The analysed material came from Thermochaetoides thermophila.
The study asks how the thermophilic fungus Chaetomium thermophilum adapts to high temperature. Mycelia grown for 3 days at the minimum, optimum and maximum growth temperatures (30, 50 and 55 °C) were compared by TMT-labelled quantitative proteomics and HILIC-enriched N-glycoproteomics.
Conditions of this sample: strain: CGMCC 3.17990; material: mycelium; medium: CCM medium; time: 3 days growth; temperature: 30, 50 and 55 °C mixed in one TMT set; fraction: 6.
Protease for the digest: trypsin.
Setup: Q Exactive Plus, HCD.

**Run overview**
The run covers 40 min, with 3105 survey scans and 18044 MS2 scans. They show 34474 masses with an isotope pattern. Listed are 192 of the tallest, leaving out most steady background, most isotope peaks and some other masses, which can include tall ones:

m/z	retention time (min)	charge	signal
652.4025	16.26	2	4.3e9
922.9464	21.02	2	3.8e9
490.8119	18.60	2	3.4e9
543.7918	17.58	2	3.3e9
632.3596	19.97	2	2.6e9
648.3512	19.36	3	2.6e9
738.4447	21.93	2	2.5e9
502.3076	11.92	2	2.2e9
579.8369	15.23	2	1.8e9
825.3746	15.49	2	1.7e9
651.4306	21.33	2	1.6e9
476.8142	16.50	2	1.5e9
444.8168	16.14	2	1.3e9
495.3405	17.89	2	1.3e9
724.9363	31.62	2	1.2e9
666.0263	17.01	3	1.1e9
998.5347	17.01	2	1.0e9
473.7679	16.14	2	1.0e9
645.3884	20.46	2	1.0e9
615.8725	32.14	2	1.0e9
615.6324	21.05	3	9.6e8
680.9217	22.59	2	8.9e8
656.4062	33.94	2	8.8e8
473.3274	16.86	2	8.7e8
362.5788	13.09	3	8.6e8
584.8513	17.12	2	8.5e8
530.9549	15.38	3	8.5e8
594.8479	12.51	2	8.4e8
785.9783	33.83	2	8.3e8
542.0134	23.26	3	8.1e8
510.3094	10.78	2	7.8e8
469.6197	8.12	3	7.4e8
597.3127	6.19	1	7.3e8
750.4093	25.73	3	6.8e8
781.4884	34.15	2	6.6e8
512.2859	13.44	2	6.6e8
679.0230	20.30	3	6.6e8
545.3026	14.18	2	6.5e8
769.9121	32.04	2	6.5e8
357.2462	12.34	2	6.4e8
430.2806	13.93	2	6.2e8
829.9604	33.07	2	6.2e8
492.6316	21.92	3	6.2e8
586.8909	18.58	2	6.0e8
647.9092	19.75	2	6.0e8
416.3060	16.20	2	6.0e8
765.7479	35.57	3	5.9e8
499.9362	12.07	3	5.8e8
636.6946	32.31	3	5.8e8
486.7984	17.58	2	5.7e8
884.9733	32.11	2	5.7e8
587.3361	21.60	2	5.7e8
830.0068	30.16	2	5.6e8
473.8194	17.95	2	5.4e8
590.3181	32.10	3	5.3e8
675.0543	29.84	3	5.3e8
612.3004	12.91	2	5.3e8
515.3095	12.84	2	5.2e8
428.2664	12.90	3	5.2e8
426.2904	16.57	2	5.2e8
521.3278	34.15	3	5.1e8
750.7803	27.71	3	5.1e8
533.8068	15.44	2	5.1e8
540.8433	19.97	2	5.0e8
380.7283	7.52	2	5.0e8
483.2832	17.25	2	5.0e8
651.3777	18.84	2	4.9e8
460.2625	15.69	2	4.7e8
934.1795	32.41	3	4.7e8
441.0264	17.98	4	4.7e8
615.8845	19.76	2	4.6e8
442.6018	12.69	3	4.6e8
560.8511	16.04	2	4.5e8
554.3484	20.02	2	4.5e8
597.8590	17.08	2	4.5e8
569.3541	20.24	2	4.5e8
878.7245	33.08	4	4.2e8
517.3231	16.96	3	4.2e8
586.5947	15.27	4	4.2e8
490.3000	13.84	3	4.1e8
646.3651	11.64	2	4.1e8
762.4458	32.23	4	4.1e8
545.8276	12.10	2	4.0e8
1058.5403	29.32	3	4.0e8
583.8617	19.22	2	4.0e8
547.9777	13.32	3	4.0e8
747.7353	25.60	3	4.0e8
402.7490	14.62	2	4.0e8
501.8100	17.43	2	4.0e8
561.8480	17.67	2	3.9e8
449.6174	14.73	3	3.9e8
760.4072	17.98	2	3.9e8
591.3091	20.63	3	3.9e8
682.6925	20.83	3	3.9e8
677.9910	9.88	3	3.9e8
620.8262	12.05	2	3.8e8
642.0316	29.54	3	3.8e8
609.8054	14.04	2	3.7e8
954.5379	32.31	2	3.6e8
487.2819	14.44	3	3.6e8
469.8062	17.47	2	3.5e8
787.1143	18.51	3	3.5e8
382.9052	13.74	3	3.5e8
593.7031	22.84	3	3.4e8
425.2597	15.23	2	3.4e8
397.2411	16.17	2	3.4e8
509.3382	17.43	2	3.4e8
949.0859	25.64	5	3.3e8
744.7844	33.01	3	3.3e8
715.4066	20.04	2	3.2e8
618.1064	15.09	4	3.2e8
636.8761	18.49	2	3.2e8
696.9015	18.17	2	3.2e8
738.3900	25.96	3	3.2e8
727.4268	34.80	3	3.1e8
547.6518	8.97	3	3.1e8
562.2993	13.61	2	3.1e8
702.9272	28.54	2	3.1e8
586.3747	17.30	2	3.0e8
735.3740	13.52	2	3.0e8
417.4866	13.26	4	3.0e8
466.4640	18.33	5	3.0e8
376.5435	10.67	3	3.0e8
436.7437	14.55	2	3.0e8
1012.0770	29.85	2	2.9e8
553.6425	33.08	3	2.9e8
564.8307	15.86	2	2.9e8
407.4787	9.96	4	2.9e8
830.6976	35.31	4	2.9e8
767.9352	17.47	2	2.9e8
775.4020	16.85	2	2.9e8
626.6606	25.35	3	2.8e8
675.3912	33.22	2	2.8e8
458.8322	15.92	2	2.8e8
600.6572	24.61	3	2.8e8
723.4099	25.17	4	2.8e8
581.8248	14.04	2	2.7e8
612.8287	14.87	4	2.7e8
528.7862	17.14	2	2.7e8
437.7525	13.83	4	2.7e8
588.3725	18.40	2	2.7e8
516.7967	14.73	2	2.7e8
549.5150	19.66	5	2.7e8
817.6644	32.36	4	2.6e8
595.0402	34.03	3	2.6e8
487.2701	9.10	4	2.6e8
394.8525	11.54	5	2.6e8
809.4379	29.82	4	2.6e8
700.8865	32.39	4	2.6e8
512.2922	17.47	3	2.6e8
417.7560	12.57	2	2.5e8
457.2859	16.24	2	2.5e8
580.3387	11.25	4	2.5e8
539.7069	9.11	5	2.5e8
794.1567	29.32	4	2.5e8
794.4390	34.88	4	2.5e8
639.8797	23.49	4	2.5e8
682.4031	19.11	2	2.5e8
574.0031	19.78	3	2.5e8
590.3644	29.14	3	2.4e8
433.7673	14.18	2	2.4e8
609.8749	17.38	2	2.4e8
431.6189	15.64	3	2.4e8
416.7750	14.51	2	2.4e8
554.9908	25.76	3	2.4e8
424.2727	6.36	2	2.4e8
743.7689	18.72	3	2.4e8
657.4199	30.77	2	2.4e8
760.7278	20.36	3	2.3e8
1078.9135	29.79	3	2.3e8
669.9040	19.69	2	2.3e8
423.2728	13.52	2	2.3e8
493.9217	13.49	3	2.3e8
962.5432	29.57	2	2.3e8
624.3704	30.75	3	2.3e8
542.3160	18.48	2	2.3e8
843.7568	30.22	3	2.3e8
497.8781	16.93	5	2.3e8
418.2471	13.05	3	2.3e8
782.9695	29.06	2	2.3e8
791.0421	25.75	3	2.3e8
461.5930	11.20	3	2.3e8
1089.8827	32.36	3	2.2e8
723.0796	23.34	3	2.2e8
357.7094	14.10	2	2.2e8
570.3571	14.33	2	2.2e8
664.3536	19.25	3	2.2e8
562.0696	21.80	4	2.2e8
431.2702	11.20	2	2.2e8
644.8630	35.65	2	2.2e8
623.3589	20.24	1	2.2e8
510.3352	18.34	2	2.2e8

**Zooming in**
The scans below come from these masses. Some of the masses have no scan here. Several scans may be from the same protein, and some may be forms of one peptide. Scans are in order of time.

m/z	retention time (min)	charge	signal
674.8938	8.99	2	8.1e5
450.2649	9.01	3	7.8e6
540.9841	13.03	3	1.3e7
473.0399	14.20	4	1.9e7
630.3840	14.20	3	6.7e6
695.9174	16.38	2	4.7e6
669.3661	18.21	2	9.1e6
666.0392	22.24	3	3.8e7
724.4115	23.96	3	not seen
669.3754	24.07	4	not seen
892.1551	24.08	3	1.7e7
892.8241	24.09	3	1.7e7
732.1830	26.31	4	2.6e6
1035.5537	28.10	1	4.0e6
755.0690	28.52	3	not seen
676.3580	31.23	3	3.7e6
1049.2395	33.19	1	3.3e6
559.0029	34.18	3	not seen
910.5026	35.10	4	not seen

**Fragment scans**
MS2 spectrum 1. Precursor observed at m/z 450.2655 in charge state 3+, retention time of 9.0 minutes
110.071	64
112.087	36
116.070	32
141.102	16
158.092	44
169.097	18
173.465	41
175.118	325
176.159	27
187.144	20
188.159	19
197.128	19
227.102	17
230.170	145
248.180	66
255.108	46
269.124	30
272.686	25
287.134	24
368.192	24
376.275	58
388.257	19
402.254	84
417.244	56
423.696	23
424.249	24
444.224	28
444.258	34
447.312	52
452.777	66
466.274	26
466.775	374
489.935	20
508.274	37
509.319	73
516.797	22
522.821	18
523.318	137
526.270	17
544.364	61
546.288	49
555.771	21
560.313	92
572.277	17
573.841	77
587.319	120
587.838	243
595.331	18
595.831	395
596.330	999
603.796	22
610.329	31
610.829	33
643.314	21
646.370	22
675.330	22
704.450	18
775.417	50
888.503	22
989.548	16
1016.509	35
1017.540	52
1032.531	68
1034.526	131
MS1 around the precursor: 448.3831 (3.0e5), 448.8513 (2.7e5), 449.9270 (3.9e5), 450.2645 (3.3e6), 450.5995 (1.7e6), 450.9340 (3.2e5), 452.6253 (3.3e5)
ID: (tmt)-SK(tmt)EEIER (almost certain, 99%)
Protein: Heat shock protein 70-like protein (CTHT_0007430, G0RYP6, Chaetomium thermophilum)
Assigned peaks:
| m/z | ion |
|---|---|
| 466.78 | b4^2 |
| 175.12 | y1 |
| 587.84 | b6^2 |
| 230.17 | whole tag |
| 523.32 | b5^2 |
| 402.25 | b3^2 |
| 417.24 | y3 |
| 546.29 | y4 |
| 158.09 | y1-NH3 |
| 112.09 | imm R-NH3 |
| 444.26 | p-H2O^3 |
| 287.13 | y2-NH3 |
| 516.80 | y6^2 |
| 675.33 | y5 |

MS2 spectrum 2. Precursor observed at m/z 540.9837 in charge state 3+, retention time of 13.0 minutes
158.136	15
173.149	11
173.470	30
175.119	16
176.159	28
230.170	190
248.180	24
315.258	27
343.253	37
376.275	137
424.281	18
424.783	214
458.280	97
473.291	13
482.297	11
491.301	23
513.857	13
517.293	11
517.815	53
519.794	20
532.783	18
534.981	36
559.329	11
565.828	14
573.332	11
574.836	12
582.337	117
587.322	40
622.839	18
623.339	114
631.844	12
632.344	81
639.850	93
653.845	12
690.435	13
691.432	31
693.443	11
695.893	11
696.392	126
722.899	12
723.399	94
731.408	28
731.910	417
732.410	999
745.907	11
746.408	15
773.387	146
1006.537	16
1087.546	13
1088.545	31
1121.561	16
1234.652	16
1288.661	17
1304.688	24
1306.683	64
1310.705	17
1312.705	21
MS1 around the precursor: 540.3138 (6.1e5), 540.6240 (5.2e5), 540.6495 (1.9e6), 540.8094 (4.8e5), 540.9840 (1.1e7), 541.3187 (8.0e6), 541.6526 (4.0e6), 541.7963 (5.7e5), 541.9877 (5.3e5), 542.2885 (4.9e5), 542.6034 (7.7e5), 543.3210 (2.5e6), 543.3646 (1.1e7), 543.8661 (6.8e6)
ID: (tmt)-LDQ(deam)ADK(tmt)DK(tmt) (almost certain, 99%)
Protein: Heat shock protein 70-like protein (CTHT_0007430, G0RYP6, Chaetomium thermophilum)
Assigned peaks:
| m/z | ion |
|---|---|
| 424.78 | y3^2 |
| 230.17 | whole tag |
| 773.39 | b5 |
| 376.28 | y1 |
| 582.34 | y6^2 |
| 623.34 | b7^2 |
| 458.28 | b2 |
| 639.85 | y7^2 |
| 517.82 | y5^2 |
| 587.32 | b3 |
| 343.25 | b1 |
| 534.98 | p-H2O^3 |
| 315.26 | a1 |
| 491.30 | y2 |
| 565.83 | b6^2 |
| 473.29 | y2-H2O |
| 559.33 | a3 |
| 573.33 | y6-H2O^2 |
| 482.30 | y4^2 |

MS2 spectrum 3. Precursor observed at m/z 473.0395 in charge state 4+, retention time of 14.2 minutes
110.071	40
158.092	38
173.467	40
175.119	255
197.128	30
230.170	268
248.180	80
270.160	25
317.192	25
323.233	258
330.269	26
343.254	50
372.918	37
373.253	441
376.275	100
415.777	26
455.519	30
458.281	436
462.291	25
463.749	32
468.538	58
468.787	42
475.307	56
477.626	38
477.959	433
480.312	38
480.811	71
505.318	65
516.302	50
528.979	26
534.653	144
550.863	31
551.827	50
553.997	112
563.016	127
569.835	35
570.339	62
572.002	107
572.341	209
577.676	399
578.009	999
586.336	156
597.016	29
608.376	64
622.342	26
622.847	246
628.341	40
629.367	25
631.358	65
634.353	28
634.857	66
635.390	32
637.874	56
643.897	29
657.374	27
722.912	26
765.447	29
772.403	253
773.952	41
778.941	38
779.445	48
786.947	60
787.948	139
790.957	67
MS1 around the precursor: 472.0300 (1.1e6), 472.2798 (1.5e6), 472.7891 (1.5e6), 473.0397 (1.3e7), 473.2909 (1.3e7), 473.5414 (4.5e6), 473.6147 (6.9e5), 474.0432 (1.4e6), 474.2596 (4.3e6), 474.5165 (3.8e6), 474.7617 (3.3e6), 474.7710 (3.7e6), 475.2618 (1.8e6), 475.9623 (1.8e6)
Relative to scan 2, the neutral mass is about 268.20 Da heavier. Recurring here: scan 2's b1 and b2. Shifted by that mass, divided by the ion's charge: scan 2's y7^2 to 773.95 (y9^2 here).
ID: (tmt)-LDQADK(tmt)DK(tmt)LR (almost certain, 99%)
Protein: Heat shock protein 70-like protein (CTHT_0007430, G0RYP6, Chaetomium thermophilum)
Assigned peaks:
| m/z | ion |
|---|---|
| 373.25 | y5^3 |
| 458.28 | b2 |
| 477.96 | y8^3 |
| 230.17 | whole tag |
| 323.23 | y3^2 |
| 175.12 | y1 |
| 772.40 | b5 |
| 622.85 | b7^2 |
| 572.34 | b9^3 |
| 586.34 | b3 |
| 534.65 | b8^3 |
| 608.38 | y6-NH3^2 |
| 468.54 | p-H2O^4 |
| 516.30 | y9^3 |
| 343.25 | b1 |
| 468.79 | p-NH3^4 |
| 773.95 | y9^2 |
| 158.09 | y1-NH3 |
| 550.86 | y5-NH3^2 |
| 643.90 | y7-NH3^2 |
| 657.37 | b4 |

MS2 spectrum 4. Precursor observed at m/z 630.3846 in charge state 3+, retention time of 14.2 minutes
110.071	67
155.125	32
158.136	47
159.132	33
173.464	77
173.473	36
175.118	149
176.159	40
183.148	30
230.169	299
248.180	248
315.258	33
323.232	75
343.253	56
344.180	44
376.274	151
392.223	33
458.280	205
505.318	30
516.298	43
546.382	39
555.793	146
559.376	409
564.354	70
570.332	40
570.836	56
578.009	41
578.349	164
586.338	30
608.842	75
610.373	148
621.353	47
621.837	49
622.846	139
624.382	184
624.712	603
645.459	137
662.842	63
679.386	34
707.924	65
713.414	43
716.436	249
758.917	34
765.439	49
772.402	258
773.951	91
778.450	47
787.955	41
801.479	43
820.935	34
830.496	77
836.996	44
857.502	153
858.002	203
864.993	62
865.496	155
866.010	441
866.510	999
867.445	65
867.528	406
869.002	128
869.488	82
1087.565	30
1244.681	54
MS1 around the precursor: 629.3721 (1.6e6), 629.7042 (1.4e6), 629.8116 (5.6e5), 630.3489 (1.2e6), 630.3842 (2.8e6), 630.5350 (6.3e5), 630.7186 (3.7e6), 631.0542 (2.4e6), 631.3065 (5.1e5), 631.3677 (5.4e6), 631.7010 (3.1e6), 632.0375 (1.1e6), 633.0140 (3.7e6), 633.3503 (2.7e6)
The same neutral mass as scan 3, at another charge and at about the same time. The peaks in common include that scan's b1, b2, b3, b5, b7^2, y1, y3^2 and y9^2.
ID: (tmt)-LDQADK(tmt)DK(tmt)LR (almost certain, 99%)
Protein: Heat shock protein 70-like protein (CTHT_0007430, G0RYP6, Chaetomium thermophilum)
Assigned peaks:
| m/z | ion |
|---|---|
| 624.71 | p-NH3^3 |
| 559.38 | y5^2 |
| 230.17 | whole tag |
| 772.40 | b5 |
| 716.44 | y8^2 |
| 458.28 | b2 |
| 624.38 | p-H2O^3 |
| 175.12 | y1 |
| 622.85 | b7^2 |
| 645.46 | y3 |
| 773.95 | y9^2 |
| 323.23 | y3^2 |
| 707.92 | y8-NH3^2 |
| 343.25 | b1 |
| 1244.68 | b7 |
| 765.44 | y9-NH3^2 |
| 801.48 | b8^2 |
| 315.26 | a1 |
| 586.34 | b3 |

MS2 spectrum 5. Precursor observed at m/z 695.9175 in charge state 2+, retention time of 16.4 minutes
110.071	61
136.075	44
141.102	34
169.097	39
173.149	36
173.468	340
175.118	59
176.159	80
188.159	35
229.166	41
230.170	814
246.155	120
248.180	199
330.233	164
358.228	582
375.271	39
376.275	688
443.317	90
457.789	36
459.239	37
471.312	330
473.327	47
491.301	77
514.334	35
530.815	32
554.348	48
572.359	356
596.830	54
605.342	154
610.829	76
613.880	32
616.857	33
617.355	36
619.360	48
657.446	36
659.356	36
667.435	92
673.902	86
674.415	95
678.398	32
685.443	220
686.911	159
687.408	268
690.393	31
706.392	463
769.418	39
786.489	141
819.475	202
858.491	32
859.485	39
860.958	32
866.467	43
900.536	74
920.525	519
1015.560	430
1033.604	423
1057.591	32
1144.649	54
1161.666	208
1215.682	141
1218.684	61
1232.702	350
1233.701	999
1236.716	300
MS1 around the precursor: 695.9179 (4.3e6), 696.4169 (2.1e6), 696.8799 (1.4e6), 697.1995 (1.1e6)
ID: (tmt)-QITITNDK(tmt) (almost certain, 99%)
Protein: Heat shock protein 70-like protein (CTHT_0007430, G0RYP6, Chaetomium thermophilum)
Assigned peaks:
| m/z | ion |
|---|---|
| 230.17 | whole tag |
| 376.28 | y1 |
| 358.23 | b1 |
| 920.53 | y6 |
| 706.39 | y4 |
| 1015.56 | b7 |
| 1033.60 | y7 |
| 572.36 | b3 |
| 471.31 | b2 |
| 687.41 | p-NH3^2 |
| 685.44 | b4 |
| 819.48 | y5 |
| 330.23 | a1 |
| 686.91 | p-H2O^2 |
| 605.34 | y3 |
| 786.49 | b5 |
| 667.44 | b4-H2O |
| 443.32 | a2 |
| 491.30 | y2 |
| 900.54 | b6 |
| 554.35 | b3-H2O |
| 657.45 | a4 |

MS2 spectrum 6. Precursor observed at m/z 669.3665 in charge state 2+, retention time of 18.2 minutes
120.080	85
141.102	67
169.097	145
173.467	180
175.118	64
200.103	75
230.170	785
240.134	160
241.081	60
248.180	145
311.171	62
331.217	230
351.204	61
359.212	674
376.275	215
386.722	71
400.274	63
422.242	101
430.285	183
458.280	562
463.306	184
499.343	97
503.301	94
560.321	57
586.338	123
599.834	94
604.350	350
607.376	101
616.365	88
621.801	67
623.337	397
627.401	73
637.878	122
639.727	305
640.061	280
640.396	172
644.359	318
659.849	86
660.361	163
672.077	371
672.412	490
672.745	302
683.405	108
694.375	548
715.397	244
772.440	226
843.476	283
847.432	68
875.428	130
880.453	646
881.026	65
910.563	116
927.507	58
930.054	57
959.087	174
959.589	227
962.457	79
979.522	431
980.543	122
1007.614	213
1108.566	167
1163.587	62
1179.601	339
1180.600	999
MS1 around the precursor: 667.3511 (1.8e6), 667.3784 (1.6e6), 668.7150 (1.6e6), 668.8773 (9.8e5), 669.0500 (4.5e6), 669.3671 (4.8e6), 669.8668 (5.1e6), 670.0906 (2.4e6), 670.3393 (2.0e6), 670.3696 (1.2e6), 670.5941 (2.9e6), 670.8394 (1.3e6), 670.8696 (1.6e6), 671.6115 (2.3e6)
ID: (tmt)-EVWAC(cam)SK(tmt) (almost certain, 99%)
Protein: Sulfite reductase [NADPH] subunit beta (CTHT_0039450, G0S4A2, Chaetomium thermophilum)
Assigned peaks:
| m/z | ion |
|---|---|
| 230.17 | whole tag |
| 359.21 | b1 |
| 880.45 | y5 |
| 458.28 | b2 |
| 694.38 | y4 |
| 979.52 | y6 |
| 623.34 | y3 |
| 644.36 | b3 |
| 715.40 | b4 |
| 331.22 | a1 |
| 376.28 | y1 |
| 463.31 | y2 |
| 430.29 | a2 |
| 660.36 | p-H2O^2 |
| 875.43 | b5 |
| 616.37 | a3 |
| 962.46 | b6 |
| 847.43 | a5 |

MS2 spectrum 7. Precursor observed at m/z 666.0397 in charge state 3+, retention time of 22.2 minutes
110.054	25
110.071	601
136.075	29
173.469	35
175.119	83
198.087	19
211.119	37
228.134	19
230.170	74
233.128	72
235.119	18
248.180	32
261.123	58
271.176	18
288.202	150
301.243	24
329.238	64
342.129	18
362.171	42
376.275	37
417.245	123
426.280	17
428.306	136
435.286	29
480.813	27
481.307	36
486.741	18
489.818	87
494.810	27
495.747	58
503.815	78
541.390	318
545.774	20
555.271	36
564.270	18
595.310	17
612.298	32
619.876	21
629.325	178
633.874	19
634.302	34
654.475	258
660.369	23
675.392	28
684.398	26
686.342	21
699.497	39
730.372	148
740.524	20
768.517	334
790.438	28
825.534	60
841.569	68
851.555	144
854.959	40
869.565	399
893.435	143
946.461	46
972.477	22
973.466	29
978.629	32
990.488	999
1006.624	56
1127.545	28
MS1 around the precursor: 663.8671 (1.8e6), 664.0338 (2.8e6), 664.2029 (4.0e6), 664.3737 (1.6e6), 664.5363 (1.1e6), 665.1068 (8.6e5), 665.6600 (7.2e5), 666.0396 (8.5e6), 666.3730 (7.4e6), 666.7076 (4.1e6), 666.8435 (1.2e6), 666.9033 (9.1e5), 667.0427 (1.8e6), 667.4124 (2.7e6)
ID: (tmt)-VVIINTHPYTPDELR (almost certain, 99%)
Protein: RuvB-like helicase (CTHT_0006170, G0RYC2, Chaetomium thermophilum)
Assigned peaks:
| m/z | ion |
|---|---|
| 990.49 | y8 |
| 110.07 | imm H |
| 869.57 | b6 |
| 768.52 | b5 |
| 541.39 | b3 |
| 654.48 | b4 |
| 629.33 | y5 |
| 288.20 | y2 |
| 730.37 | y6 |
| 851.56 | b6-H2O |
| 893.44 | y7 |
| 428.31 | b2 |
| 417.25 | y3 |
| 175.12 | y1 |
| 503.82 | b7^2 |
| 230.17 | whole tag |
| 233.13 | int(PY-CO) |
| 841.57 | a6 |
| 329.24 | b1 |
| 495.75 | y8^2 |
| 261.12 | int(PY) |
| 1006.62 | b7 |
| 362.17 | int(PYT) |
| 854.96 | b13^2 |
| 555.27 | y9-H2O^2 |
| 612.30 | y5-NH3 |
| 978.63 | a7 |
| 136.08 | imm Y |
| 973.47 | y8-NH3 |
| 790.44 | b12^2 |
| 1127.55 | y9 |
| 675.39 | b10-H2O^2 |
| 494.81 | b7-H2O^2 |
| 684.40 | b10^2 |
| 301.24 | a1 |
| 660.37 | p-NH3^3 |
| 972.48 | y8-H2O |
| 740.52 | a5 |
| 228.13 | int(IN) |
| 633.87 | b9^2 |
| 486.74 | y8-H2O^2 |
| 235.12 | int(HP) |
| 342.13 | int(PDE) |
| 271.18 | y2-NH3 |

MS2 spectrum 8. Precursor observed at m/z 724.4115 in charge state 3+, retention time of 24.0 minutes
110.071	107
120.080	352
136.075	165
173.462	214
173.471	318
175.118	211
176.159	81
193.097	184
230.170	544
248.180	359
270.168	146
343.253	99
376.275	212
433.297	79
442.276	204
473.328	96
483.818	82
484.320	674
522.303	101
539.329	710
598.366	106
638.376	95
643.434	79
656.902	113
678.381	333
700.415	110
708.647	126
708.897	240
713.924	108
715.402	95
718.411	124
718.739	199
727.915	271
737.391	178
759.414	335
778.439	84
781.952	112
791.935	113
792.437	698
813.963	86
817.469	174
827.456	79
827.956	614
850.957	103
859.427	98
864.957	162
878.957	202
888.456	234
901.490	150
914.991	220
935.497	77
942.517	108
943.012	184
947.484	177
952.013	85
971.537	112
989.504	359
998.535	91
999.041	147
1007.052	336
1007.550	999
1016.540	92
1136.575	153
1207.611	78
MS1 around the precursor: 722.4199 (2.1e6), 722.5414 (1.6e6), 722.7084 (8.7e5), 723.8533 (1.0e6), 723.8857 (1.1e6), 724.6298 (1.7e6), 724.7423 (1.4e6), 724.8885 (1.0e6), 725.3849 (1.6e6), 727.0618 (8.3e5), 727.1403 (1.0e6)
ID: (tmt)-IQAK(tmt)NGLESYAYSLR (highly likely, 90%)
Protein: Heat shock protein 70-like protein (CTHT_0007430, G0RYP6, Chaetomium thermophilum)
Assigned peaks:
| m/z | ion |
|---|---|
| 230.17 | whole tag |
| 914.99 | y14^2 |
| 175.12 | y1 |
| 718.74 | p-NH3^3 |
| 943.01 | b13^2 iso1 |
| 817.47 | b11^2 |
| 136.08 | imm Y |
| 999.04 | b14^2 |
| 718.41 | p-H2O^3 |
| 656.90 | b8^2 |
| 781.95 | b10^2 |
| 700.42 | b9^2 |
| 942.52 | b13^2 |
| 850.96 | y13^2 |
| 343.25 | b1 |
| 859.43 | y7 |

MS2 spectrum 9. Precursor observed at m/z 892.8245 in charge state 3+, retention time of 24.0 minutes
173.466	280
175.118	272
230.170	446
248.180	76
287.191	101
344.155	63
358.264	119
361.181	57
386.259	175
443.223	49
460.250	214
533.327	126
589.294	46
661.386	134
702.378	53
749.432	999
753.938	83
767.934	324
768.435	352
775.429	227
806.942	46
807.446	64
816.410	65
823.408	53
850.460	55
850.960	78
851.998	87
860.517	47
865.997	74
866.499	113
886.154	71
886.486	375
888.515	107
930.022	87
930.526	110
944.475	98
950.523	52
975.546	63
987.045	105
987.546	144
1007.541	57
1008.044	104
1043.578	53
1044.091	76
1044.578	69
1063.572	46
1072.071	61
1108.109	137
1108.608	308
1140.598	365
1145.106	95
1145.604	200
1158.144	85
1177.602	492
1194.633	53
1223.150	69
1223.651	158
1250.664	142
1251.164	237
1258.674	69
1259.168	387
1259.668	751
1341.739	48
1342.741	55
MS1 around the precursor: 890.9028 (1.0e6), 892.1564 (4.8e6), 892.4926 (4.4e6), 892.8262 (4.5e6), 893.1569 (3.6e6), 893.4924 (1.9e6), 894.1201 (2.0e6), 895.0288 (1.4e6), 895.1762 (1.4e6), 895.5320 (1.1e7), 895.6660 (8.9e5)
ID: (tmt)-GVFQNLSSDK(tmt)PVQNLEVGER via the M+2 peak (almost certain, 99%)
Protein: Sulfite reductase [NADPH] subunit beta (CTHT_0039450, G0S4A2, Chaetomium thermophilum)
Assigned peaks:
| m/z | ion |
|---|---|
| 749.43 | y11^2 |
| 1177.60 | b9 |
| 230.17 | whole tag |
| 886.49 | p-NH3^3 |
| 1140.60 | y10 |
| 768.44 | b10^2 iso1 |
| 767.93 | b10^2 |
| 1108.61 | b16^2 iso1 |
| 175.12 | y1 |
| 1251.16 | b19^2 iso1 |
| 775.43 | b5 |
| 460.25 | y4 |
| 1145.60 | y18^2 iso1 |
| 386.26 | b2 |
| 987.55 | b14^2 iso1 |
| 1250.66 | b19^2 |
| 1108.11 | b16^2 |
| 661.39 | b4 |
| 533.33 | b3 |
| 358.26 | a2 |
| 866.50 | b12^2 iso1 |
| 930.53 | b13^2 iso1 |
| 888.52 | b6 |
| 987.05 | b14^2 |
| 1008.04 | y16^2 iso1 |
| 287.19 | b1 |
| 944.48 | y8 |
| 1145.11 | y18^2 |
| 930.02 | b13^2 |
| 850.96 | y13^2 iso1 |
| 866.00 | b12^2 |
| 886.15 | p-H2O^3 |
| 816.41 | y7 |
| 807.45 | b11-H2O^2 |
| 975.55 | b7 |
| 344.16 | y3-NH3 |
| 1007.54 | y16^2 |
| 361.18 | y3 |
| 850.46 | y13^2 |
| 702.38 | y6 |
| 1043.58 | b15^2 |
| 1194.63 | y19^2 |
| 950.52 | y15^2 |
| 443.22 | y4-NH3 |
| 860.52 | a6 |
| 589.29 | y5 |
| 806.94 | y12^2 |

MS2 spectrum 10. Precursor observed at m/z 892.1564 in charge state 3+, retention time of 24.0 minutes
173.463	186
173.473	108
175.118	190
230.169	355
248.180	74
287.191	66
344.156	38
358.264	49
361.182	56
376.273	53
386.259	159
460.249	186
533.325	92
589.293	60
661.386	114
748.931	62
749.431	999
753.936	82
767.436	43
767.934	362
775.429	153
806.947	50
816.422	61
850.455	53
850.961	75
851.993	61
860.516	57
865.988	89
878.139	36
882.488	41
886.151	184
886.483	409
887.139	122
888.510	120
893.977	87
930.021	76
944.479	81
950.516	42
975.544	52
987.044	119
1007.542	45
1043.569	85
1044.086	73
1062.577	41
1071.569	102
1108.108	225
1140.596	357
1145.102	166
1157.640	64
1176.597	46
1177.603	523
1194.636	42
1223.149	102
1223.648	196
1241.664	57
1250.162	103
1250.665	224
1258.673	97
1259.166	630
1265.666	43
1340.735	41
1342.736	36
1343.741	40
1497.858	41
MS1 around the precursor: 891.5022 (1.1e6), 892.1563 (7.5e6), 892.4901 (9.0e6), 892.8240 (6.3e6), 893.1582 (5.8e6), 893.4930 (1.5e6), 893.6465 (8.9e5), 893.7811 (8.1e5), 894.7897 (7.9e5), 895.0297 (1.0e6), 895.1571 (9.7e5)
ID: (tmt)-GVFQNLSSDK(tmt)PVQNLEVGER (almost certain, 99%)
Protein: Sulfite reductase [NADPH] subunit beta (CTHT_0039450, G0S4A2, Chaetomium thermophilum)
Assigned peaks:
| m/z | ion |
|---|---|
| 749.43 | y11^2 |
| 1177.60 | b9 |
| 886.48 | p-NH3^3 |
| 767.93 | b10^2 |
| 1140.60 | y10 |
| 230.17 | whole tag |
| 1108.11 | b16^2 |
| 1250.67 | b19^2 |
| 175.12 | y1 |
| 460.25 | y4 |
| 886.15 | p-H2O^3 |
| 1145.10 | y18^2 |
| 386.26 | b2 |
| 775.43 | b5 |
| 888.51 | b6 |
| 987.04 | b14^2 |
| 661.39 | b4 |
| 1071.57 | y17^2 |
| 533.33 | b3 |
| 865.99 | b12^2 |
| 893.98 | y14^2 |
| 944.48 | y8 |
| 930.02 | b13^2 |
| 850.96 | y13^2 iso1 |
| 287.19 | b1 |
| 1157.64 | b17^2 |
| 816.42 | y7 |
| 589.29 | y5 |
| 860.52 | a6 |
| 1241.66 | b19-H2O^2 |
| 361.18 | y3 |
| 850.46 | y13^2 |
| 975.54 | b7 |
| 806.95 | y12^2 |
| 358.26 | a2 |
| 1007.54 | y16^2 |
| 1194.64 | y19^2 |
| 950.52 | y15^2 |
| 1497.86 | y11 |
| 1062.58 | b8 |
| 344.16 | y3-NH3 |

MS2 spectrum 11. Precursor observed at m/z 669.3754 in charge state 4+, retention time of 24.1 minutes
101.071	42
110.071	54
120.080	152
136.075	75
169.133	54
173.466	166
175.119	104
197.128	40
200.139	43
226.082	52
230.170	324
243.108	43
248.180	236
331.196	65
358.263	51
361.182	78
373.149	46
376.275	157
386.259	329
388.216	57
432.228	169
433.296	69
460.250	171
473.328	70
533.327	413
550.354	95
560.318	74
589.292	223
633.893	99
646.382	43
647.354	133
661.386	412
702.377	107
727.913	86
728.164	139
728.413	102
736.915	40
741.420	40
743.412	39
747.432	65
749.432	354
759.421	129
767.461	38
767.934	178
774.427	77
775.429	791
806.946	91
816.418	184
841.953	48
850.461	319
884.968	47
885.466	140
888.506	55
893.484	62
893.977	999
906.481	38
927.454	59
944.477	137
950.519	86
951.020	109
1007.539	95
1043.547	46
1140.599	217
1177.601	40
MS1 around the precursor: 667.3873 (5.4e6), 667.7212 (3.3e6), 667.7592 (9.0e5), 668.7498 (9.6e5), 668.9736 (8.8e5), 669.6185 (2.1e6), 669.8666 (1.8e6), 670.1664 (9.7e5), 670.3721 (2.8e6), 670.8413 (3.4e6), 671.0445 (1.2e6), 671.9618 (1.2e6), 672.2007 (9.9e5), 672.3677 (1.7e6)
Same neutral mass as scan 10, in a different charge state and at about the same time. The peaks in common include that scan's y8, y10, y11^2, y12^2, y13^2, y14^2, y15^2 and y16^2.
ID: (tmt)-GVFQNLSSDK(tmt)PVQNLEVGER (highly likely, 90%)
Protein: Sulfite reductase [NADPH] subunit beta (CTHT_0039450, G0S4A2, Chaetomium thermophilum)
Assigned peaks:
| m/z | ion |
|---|---|
| 893.98 | y14^2 |
| 775.43 | b5 |
| 533.33 | b3 |
| 661.39 | b4 |
| 749.43 | y11^2 |
| 386.26 | b2 |
| 230.17 | whole tag |
| 850.46 | y13^2 |
| 589.29 | y5 |
| 1140.60 | y10 |
| 816.42 | y7 |
| 767.93 | b10^2 |
| 460.25 | y4 |
| 120.08 | imm F |
| 885.47 | y14-NH3^2 |
| 944.48 | y8 |
| 647.35 | int(SSDK(tmt)) |
| 759.42 | b10-NH3^2 |
| 951.02 | y15^2 iso1 |
| 702.38 | y6 |
| 175.12 | y1 |
| 1007.54 | y16^2 |
| 806.95 | y12^2 |
| 950.52 | y15^2 |
| 361.18 | y3 |
| 747.43 | a5 |
| 927.45 | y8-NH3 |
| 888.51 | b6 |
| 169.13 | int(PV-CO) |
| 358.26 | a2 |
| 841.95 | y13-NH3^2 |
| 884.97 | y14-H2O^2 |
| 1043.55 | y9 |
| 243.11 | int(QN) |
| 101.07 | imm Q |
| 197.13 | int(PV) |
| 1177.60 | b9 |

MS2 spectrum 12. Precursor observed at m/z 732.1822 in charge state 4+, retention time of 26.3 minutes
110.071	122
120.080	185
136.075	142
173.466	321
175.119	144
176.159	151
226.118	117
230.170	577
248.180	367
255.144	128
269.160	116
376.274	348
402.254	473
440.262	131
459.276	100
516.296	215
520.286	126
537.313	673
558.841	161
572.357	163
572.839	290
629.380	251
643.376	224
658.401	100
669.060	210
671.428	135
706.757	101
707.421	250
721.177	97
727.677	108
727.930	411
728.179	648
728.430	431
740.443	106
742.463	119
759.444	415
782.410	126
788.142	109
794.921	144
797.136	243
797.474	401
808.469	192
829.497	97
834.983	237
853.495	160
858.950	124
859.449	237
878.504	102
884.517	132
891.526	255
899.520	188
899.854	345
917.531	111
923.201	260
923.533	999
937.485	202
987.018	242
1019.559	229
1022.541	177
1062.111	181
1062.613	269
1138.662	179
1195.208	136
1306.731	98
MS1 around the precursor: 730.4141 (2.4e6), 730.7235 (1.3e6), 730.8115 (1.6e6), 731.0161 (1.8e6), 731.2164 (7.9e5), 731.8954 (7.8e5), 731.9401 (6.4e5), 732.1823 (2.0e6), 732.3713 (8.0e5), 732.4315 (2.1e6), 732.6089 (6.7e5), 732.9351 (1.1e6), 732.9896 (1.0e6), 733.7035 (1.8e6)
ID: (tmt)-TK(tmt)DNNLLGK(tmt)FE(cam)LTGIPPAPR (more likely than not, 70%)
Protein: Heat shock protein 70-like protein (CTHT_0007430, G0RYP6, Chaetomium thermophilum), if the peptide is right
Assigned peaks:
| m/z | ion |
|---|---|
| 537.31 | y5 |
| 728.18 | p-NH3^4 iso1 |
| 230.17 | whole tag |
| 402.25 | b3^2 |
| 728.43 | p-NH3^4 iso2 |
| 759.44 | b14^3 |
| 727.93 | p-NH3^4 |
| 797.47 | y12-H2O^2 |
| 572.84 | b6^2 |
| 1062.61 | y17^2 iso1 |
| 891.53 | y14^2 |
| 629.38 | b7^2 |
| 707.42 | y7 |
| 797.14 | b15^3 |
| 834.98 | y13^2 |
| 516.30 | b5^2 |
| 669.06 | b11^3 |
| 808.47 | y8 |
| 120.08 | imm F |
| 1062.11 | y17^2 |
| 1138.66 | b14^2 |
| 175.12 | y1 |
| 1195.21 | b15^2 |
| 440.26 | y4 |
| 255.14 | y2-NH3 |
| 520.29 | y5-NH3 |
| 269.16 | y5^2 |
| 727.68 | p-H2O^4 |
| 740.44 | b13^3 |
| 706.76 | b12^3 |
| 459.28 | b4^2 |
| 829.50 | b16^3 |

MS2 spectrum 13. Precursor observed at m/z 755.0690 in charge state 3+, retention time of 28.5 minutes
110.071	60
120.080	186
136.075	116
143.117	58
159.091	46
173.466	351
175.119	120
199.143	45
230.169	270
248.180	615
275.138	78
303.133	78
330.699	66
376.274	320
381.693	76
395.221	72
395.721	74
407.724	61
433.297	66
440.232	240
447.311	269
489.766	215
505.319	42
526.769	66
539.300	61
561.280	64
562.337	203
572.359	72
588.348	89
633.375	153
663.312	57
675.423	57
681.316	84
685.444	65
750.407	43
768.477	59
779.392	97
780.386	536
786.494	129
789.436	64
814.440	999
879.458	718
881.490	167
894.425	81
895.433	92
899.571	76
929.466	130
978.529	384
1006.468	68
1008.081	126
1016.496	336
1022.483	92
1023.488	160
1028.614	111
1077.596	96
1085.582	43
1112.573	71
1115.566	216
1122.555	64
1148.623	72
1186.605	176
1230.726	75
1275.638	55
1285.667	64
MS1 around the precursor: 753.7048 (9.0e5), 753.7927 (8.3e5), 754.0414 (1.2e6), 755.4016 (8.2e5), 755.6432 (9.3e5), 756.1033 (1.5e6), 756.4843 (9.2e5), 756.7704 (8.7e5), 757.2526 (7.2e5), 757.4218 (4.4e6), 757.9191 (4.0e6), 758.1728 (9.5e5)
ID: (tmt)-FC(cam)GSVVVVAVSDPETQLAR (almost certain, 99%)
Protein: Dephospho-CoA kinase-like protein (CTHT_0024520, G0S5E5, Chaetomium thermophilum)
Assigned peaks:
| m/z | ion |
|---|---|
| 814.44 | y7 |
| 879.46 | b6 |
| 780.39 | b5 |
| 978.53 | b7 |
| 1016.50 | y9 |
| 230.17 | whole tag |
| 1115.57 | y10 |
| 120.08 | imm F |
| 1186.61 | y11 |
| 929.47 | y8 |
| 175.12 | y1 |
| 1077.60 | b8 |
| 588.35 | y5 |
| 681.32 | b4 |
| 1148.62 | b9 |
| 1285.67 | y12 |
| 407.72 | y7^2 |
| 663.31 | b4-H2O |
| 199.14 | int(VV) |

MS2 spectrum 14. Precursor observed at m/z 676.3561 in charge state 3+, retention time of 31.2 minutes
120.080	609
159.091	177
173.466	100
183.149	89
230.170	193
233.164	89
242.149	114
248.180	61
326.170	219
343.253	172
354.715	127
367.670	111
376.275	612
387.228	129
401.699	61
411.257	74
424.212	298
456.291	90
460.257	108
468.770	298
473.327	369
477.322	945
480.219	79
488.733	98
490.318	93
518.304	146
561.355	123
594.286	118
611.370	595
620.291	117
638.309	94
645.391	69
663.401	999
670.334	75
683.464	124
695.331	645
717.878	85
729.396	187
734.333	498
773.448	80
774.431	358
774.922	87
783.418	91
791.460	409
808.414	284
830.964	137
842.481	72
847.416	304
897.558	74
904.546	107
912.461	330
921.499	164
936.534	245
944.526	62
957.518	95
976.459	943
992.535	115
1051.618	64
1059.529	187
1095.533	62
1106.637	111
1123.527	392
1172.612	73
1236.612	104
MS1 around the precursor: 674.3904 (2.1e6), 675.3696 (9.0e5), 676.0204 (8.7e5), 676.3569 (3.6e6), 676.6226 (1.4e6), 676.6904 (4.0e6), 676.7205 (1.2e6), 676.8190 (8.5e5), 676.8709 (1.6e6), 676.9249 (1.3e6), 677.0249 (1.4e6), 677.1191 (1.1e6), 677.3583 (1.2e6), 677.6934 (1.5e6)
ID: (tmt)-M(ox)QDNLEFLQWTK(tmt) (almost certain, 99%)
Protein: Putative microtubule binding protein (CTHT_0022150, G0S410, Chaetomium thermophilum)
Assigned peaks:
| m/z | ion |
|---|---|
| 663.40 | y3 |
| 477.32 | y2 |
| 976.46 | b6 |
| 376.28 | y1 |
| 120.08 | imm F |
| 734.33 | b4 |
| 791.46 | y4 |
| 1123.53 | b7 |
| 774.43 | y4-NH3 |
| 912.46 | b6-CH4SO |
| 847.42 | b5 |
| 230.17 | whole tag |
| 1059.53 | b7-CH4SO |
| 159.09 | imm W |
| 387.23 | y4-H2O^2 |
| 620.29 | b3 |
| 242.15 | int(LQ) |
| 904.55 | y5 |
| 1236.61 | b8 |
| 783.42 | b5-CH4SO |
| 773.45 | y4-H2O |
| 670.33 | b4-CH4SO |
| 1172.61 | b8-CH4SO |
| 645.39 | y3-H2O |
| 1051.62 | y6 |
| 1095.53 | a7 |
Further peaks fit a co-eluting peptide: (tmt)-IPGNPLDVAILGTSSSTR [z=3] - b4 611.37, y6 638.31, y7 695.33, y8 808.41, y9 921.50, b7 936.53, y10 992.54, b9 1106.64

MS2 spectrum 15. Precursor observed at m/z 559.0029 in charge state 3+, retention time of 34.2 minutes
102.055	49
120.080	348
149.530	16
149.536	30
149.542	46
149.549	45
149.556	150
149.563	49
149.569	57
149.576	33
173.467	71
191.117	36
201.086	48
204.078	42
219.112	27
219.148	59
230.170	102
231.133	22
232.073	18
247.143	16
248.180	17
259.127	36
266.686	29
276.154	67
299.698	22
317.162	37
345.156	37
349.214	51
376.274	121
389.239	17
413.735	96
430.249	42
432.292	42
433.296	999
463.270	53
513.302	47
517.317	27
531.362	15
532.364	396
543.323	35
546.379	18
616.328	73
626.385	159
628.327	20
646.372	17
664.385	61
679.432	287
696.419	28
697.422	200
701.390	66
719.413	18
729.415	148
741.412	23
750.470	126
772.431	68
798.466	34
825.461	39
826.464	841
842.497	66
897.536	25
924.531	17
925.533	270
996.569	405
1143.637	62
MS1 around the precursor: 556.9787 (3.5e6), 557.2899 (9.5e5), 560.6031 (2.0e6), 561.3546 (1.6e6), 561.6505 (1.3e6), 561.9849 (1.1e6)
ID: (tmt)-PWLAEVAFVGK(tmt) (almost certain, 99%)
Protein: Sulfite reductase [NADPH] subunit beta (CTHT_0039450, G0S4A2, Chaetomium thermophilum)
Assigned peaks:
| m/z | ion |
|---|---|
| 433.30 | y2 |
| 826.46 | b5 |
| 996.57 | b7 |
| 532.36 | y3 |
| 120.08 | imm F |
| 679.43 | y4 |
| 925.53 | b6 |
| 697.42 | b4 |
| 626.39 | b3 |
| 750.47 | y5 |
| 376.27 | y1 |
| 230.17 | whole tag |
| 1143.64 | b8 |
| 219.15 | int(FV-CO) |
| 102.06 | imm E |
| 201.09 | int(AE) |
| 513.30 | b2 |
| 191.12 | int(AF-CO) |
| 798.47 | a5 |
| 266.69 | y3^2 |
| 219.11 | int(AF) |
| 897.54 | a6 |
| 247.14 | int(FV) |

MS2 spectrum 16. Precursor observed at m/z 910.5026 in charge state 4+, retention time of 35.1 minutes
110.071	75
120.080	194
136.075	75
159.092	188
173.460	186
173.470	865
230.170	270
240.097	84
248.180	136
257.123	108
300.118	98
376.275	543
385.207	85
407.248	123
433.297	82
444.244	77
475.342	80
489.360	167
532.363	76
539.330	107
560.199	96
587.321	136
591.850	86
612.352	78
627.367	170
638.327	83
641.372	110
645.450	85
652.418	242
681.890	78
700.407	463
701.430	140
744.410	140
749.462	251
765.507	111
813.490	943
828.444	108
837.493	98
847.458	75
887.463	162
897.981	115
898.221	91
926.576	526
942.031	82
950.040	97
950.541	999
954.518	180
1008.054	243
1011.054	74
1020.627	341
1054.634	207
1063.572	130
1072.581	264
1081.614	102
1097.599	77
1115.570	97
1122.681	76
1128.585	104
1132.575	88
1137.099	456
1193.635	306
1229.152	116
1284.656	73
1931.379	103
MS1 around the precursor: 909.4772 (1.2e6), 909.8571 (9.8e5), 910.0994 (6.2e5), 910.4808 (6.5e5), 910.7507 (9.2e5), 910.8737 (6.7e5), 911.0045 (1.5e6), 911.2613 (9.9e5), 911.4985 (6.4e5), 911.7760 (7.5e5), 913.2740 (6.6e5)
ID: (tmt)-DIELLIQQAIEEDPELEK(tmt)QED(cam)GLVK(tmt) (less likely, 30%); else (tmt)-DIELLIQQAIEEDPELEK(tmt)QE(cam)DGLVK(tmt) (less likely, 20%); else (tmt)-DIELLIQQAIEEDPELE(cam)K(tmt)QEDGLVK(tmt) (less likely, 20%)
Protein: Putative microtubule binding protein (CTHT_0022150, G0S410, Chaetomium thermophilum), if the peptide is right
Assigned peaks, taking the likeliest candidate:
| m/z | ion |
|---|---|
| 950.54 | y12^2 |
| 813.49 | b5 |
| 376.28 | y1 |
| 926.58 | b6 |
| 700.41 | b4 |
| 1137.10 | y15^2 |
| 1193.64 | y16^2 |
| 230.17 | whole tag |
| 1072.58 | y14^2 |
| 1008.05 | y13^2 |
| 1054.63 | b7 |
| 744.41 | int(EK(tmt)QE) |
| 587.32 | b3 |
| 1063.57 | y14-H2O^2 |
| 1229.15 | y17^2 |
| 257.12 | int(QQ) |
| 1128.59 | y15-NH3^2 |
| 837.49 | y10^2 |
| 645.45 | y4 |
| 942.03 | y12-NH3^2 |
| 475.34 | y2 |

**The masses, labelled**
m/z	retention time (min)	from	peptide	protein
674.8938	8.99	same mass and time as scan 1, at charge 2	(tmt)-SK(tmt)EEIER	Heat shock protein 70-like protein (G0RYP6)
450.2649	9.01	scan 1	(tmt)-SK(tmt)EEIER	Heat shock protein 70-like protein (G0RYP6)
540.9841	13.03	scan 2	(tmt)-LDQ(deam)ADK(tmt)DK(tmt)	Heat shock protein 70-like protein (G0RYP6)
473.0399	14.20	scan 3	(tmt)-LDQADK(tmt)DK(tmt)LR	Heat shock protein 70-like protein (G0RYP6)
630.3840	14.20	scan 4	(tmt)-LDQADK(tmt)DK(tmt)LR	Heat shock protein 70-like protein (G0RYP6)
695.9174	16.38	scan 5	(tmt)-QITITNDK(tmt)	Heat shock protein 70-like protein (G0RYP6)
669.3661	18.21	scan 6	(tmt)-EVWAC(cam)SK(tmt)	Sulfite reductase [NADPH] subunit beta (G0S4A2)
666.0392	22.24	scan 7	(tmt)-VVIINTHPYTPDELR	RuvB-like helicase (G0RYC2)
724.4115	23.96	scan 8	(tmt)-IQAK(tmt)NGLESYAYSLR	Heat shock protein 70-like protein (G0RYP6)
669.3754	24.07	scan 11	(tmt)-GVFQNLSSDK(tmt)PVQNLEVGER	Sulfite reductase [NADPH] subunit beta (G0S4A2)
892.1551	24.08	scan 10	(tmt)-GVFQNLSSDK(tmt)PVQNLEVGER	Sulfite reductase [NADPH] subunit beta (G0S4A2)
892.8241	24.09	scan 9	(tmt)-GVFQNLSSDK(tmt)PVQNLEVGER via the M+2 peak	Sulfite reductase [NADPH] subunit beta (G0S4A2)
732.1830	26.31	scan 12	(tmt)-TK(tmt)DNNLLGK(tmt)FE(cam)LTGIPPAPR (uncertain)	Heat shock protein 70-like protein (G0RYP6), if the peptide is right
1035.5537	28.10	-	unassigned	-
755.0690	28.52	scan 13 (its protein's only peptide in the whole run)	(tmt)-FC(cam)GSVVVVAVSDPETQLAR	Dephospho-CoA kinase-like protein (G0S5E5) (rests on one peptide)
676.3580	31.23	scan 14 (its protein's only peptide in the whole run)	(tmt)-M(ox)QDNLEFLQWTK(tmt)	Putative microtubule binding protein (G0S410) (rests on one peptide)
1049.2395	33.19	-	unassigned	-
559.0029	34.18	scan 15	(tmt)-PWLAEVAFVGK(tmt)	Sulfite reductase [NADPH] subunit beta (G0S4A2)
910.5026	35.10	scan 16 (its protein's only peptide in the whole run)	(tmt)-DIELLIQQAIEEDPELEK(tmt)QED(cam)GLVK(tmt) (only a guess)	Putative microtubule binding protein (G0S410), if the peptide is right (rests on one peptide)

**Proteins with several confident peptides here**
- Scans 1, 2, 3, 4, 5 and 8: 5 peptides of Heat shock protein 70-like protein (CTHT_0007430, G0RYP6, Chaetomium thermophilum). These scans cover residues 499-506, 510-516, 535-549 and 561-570 of its 649 residues. Scan 12 may belong here too.
- Scans 6, 9, 10, 11 and 15: 3 peptides of Sulfite reductase [NADPH] subunit beta (CTHT_0039450, G0S4A2, Chaetomium thermophilum). These scans cover residues 431-450, 1113-1119 and 1440-1450 of its 1532 residues.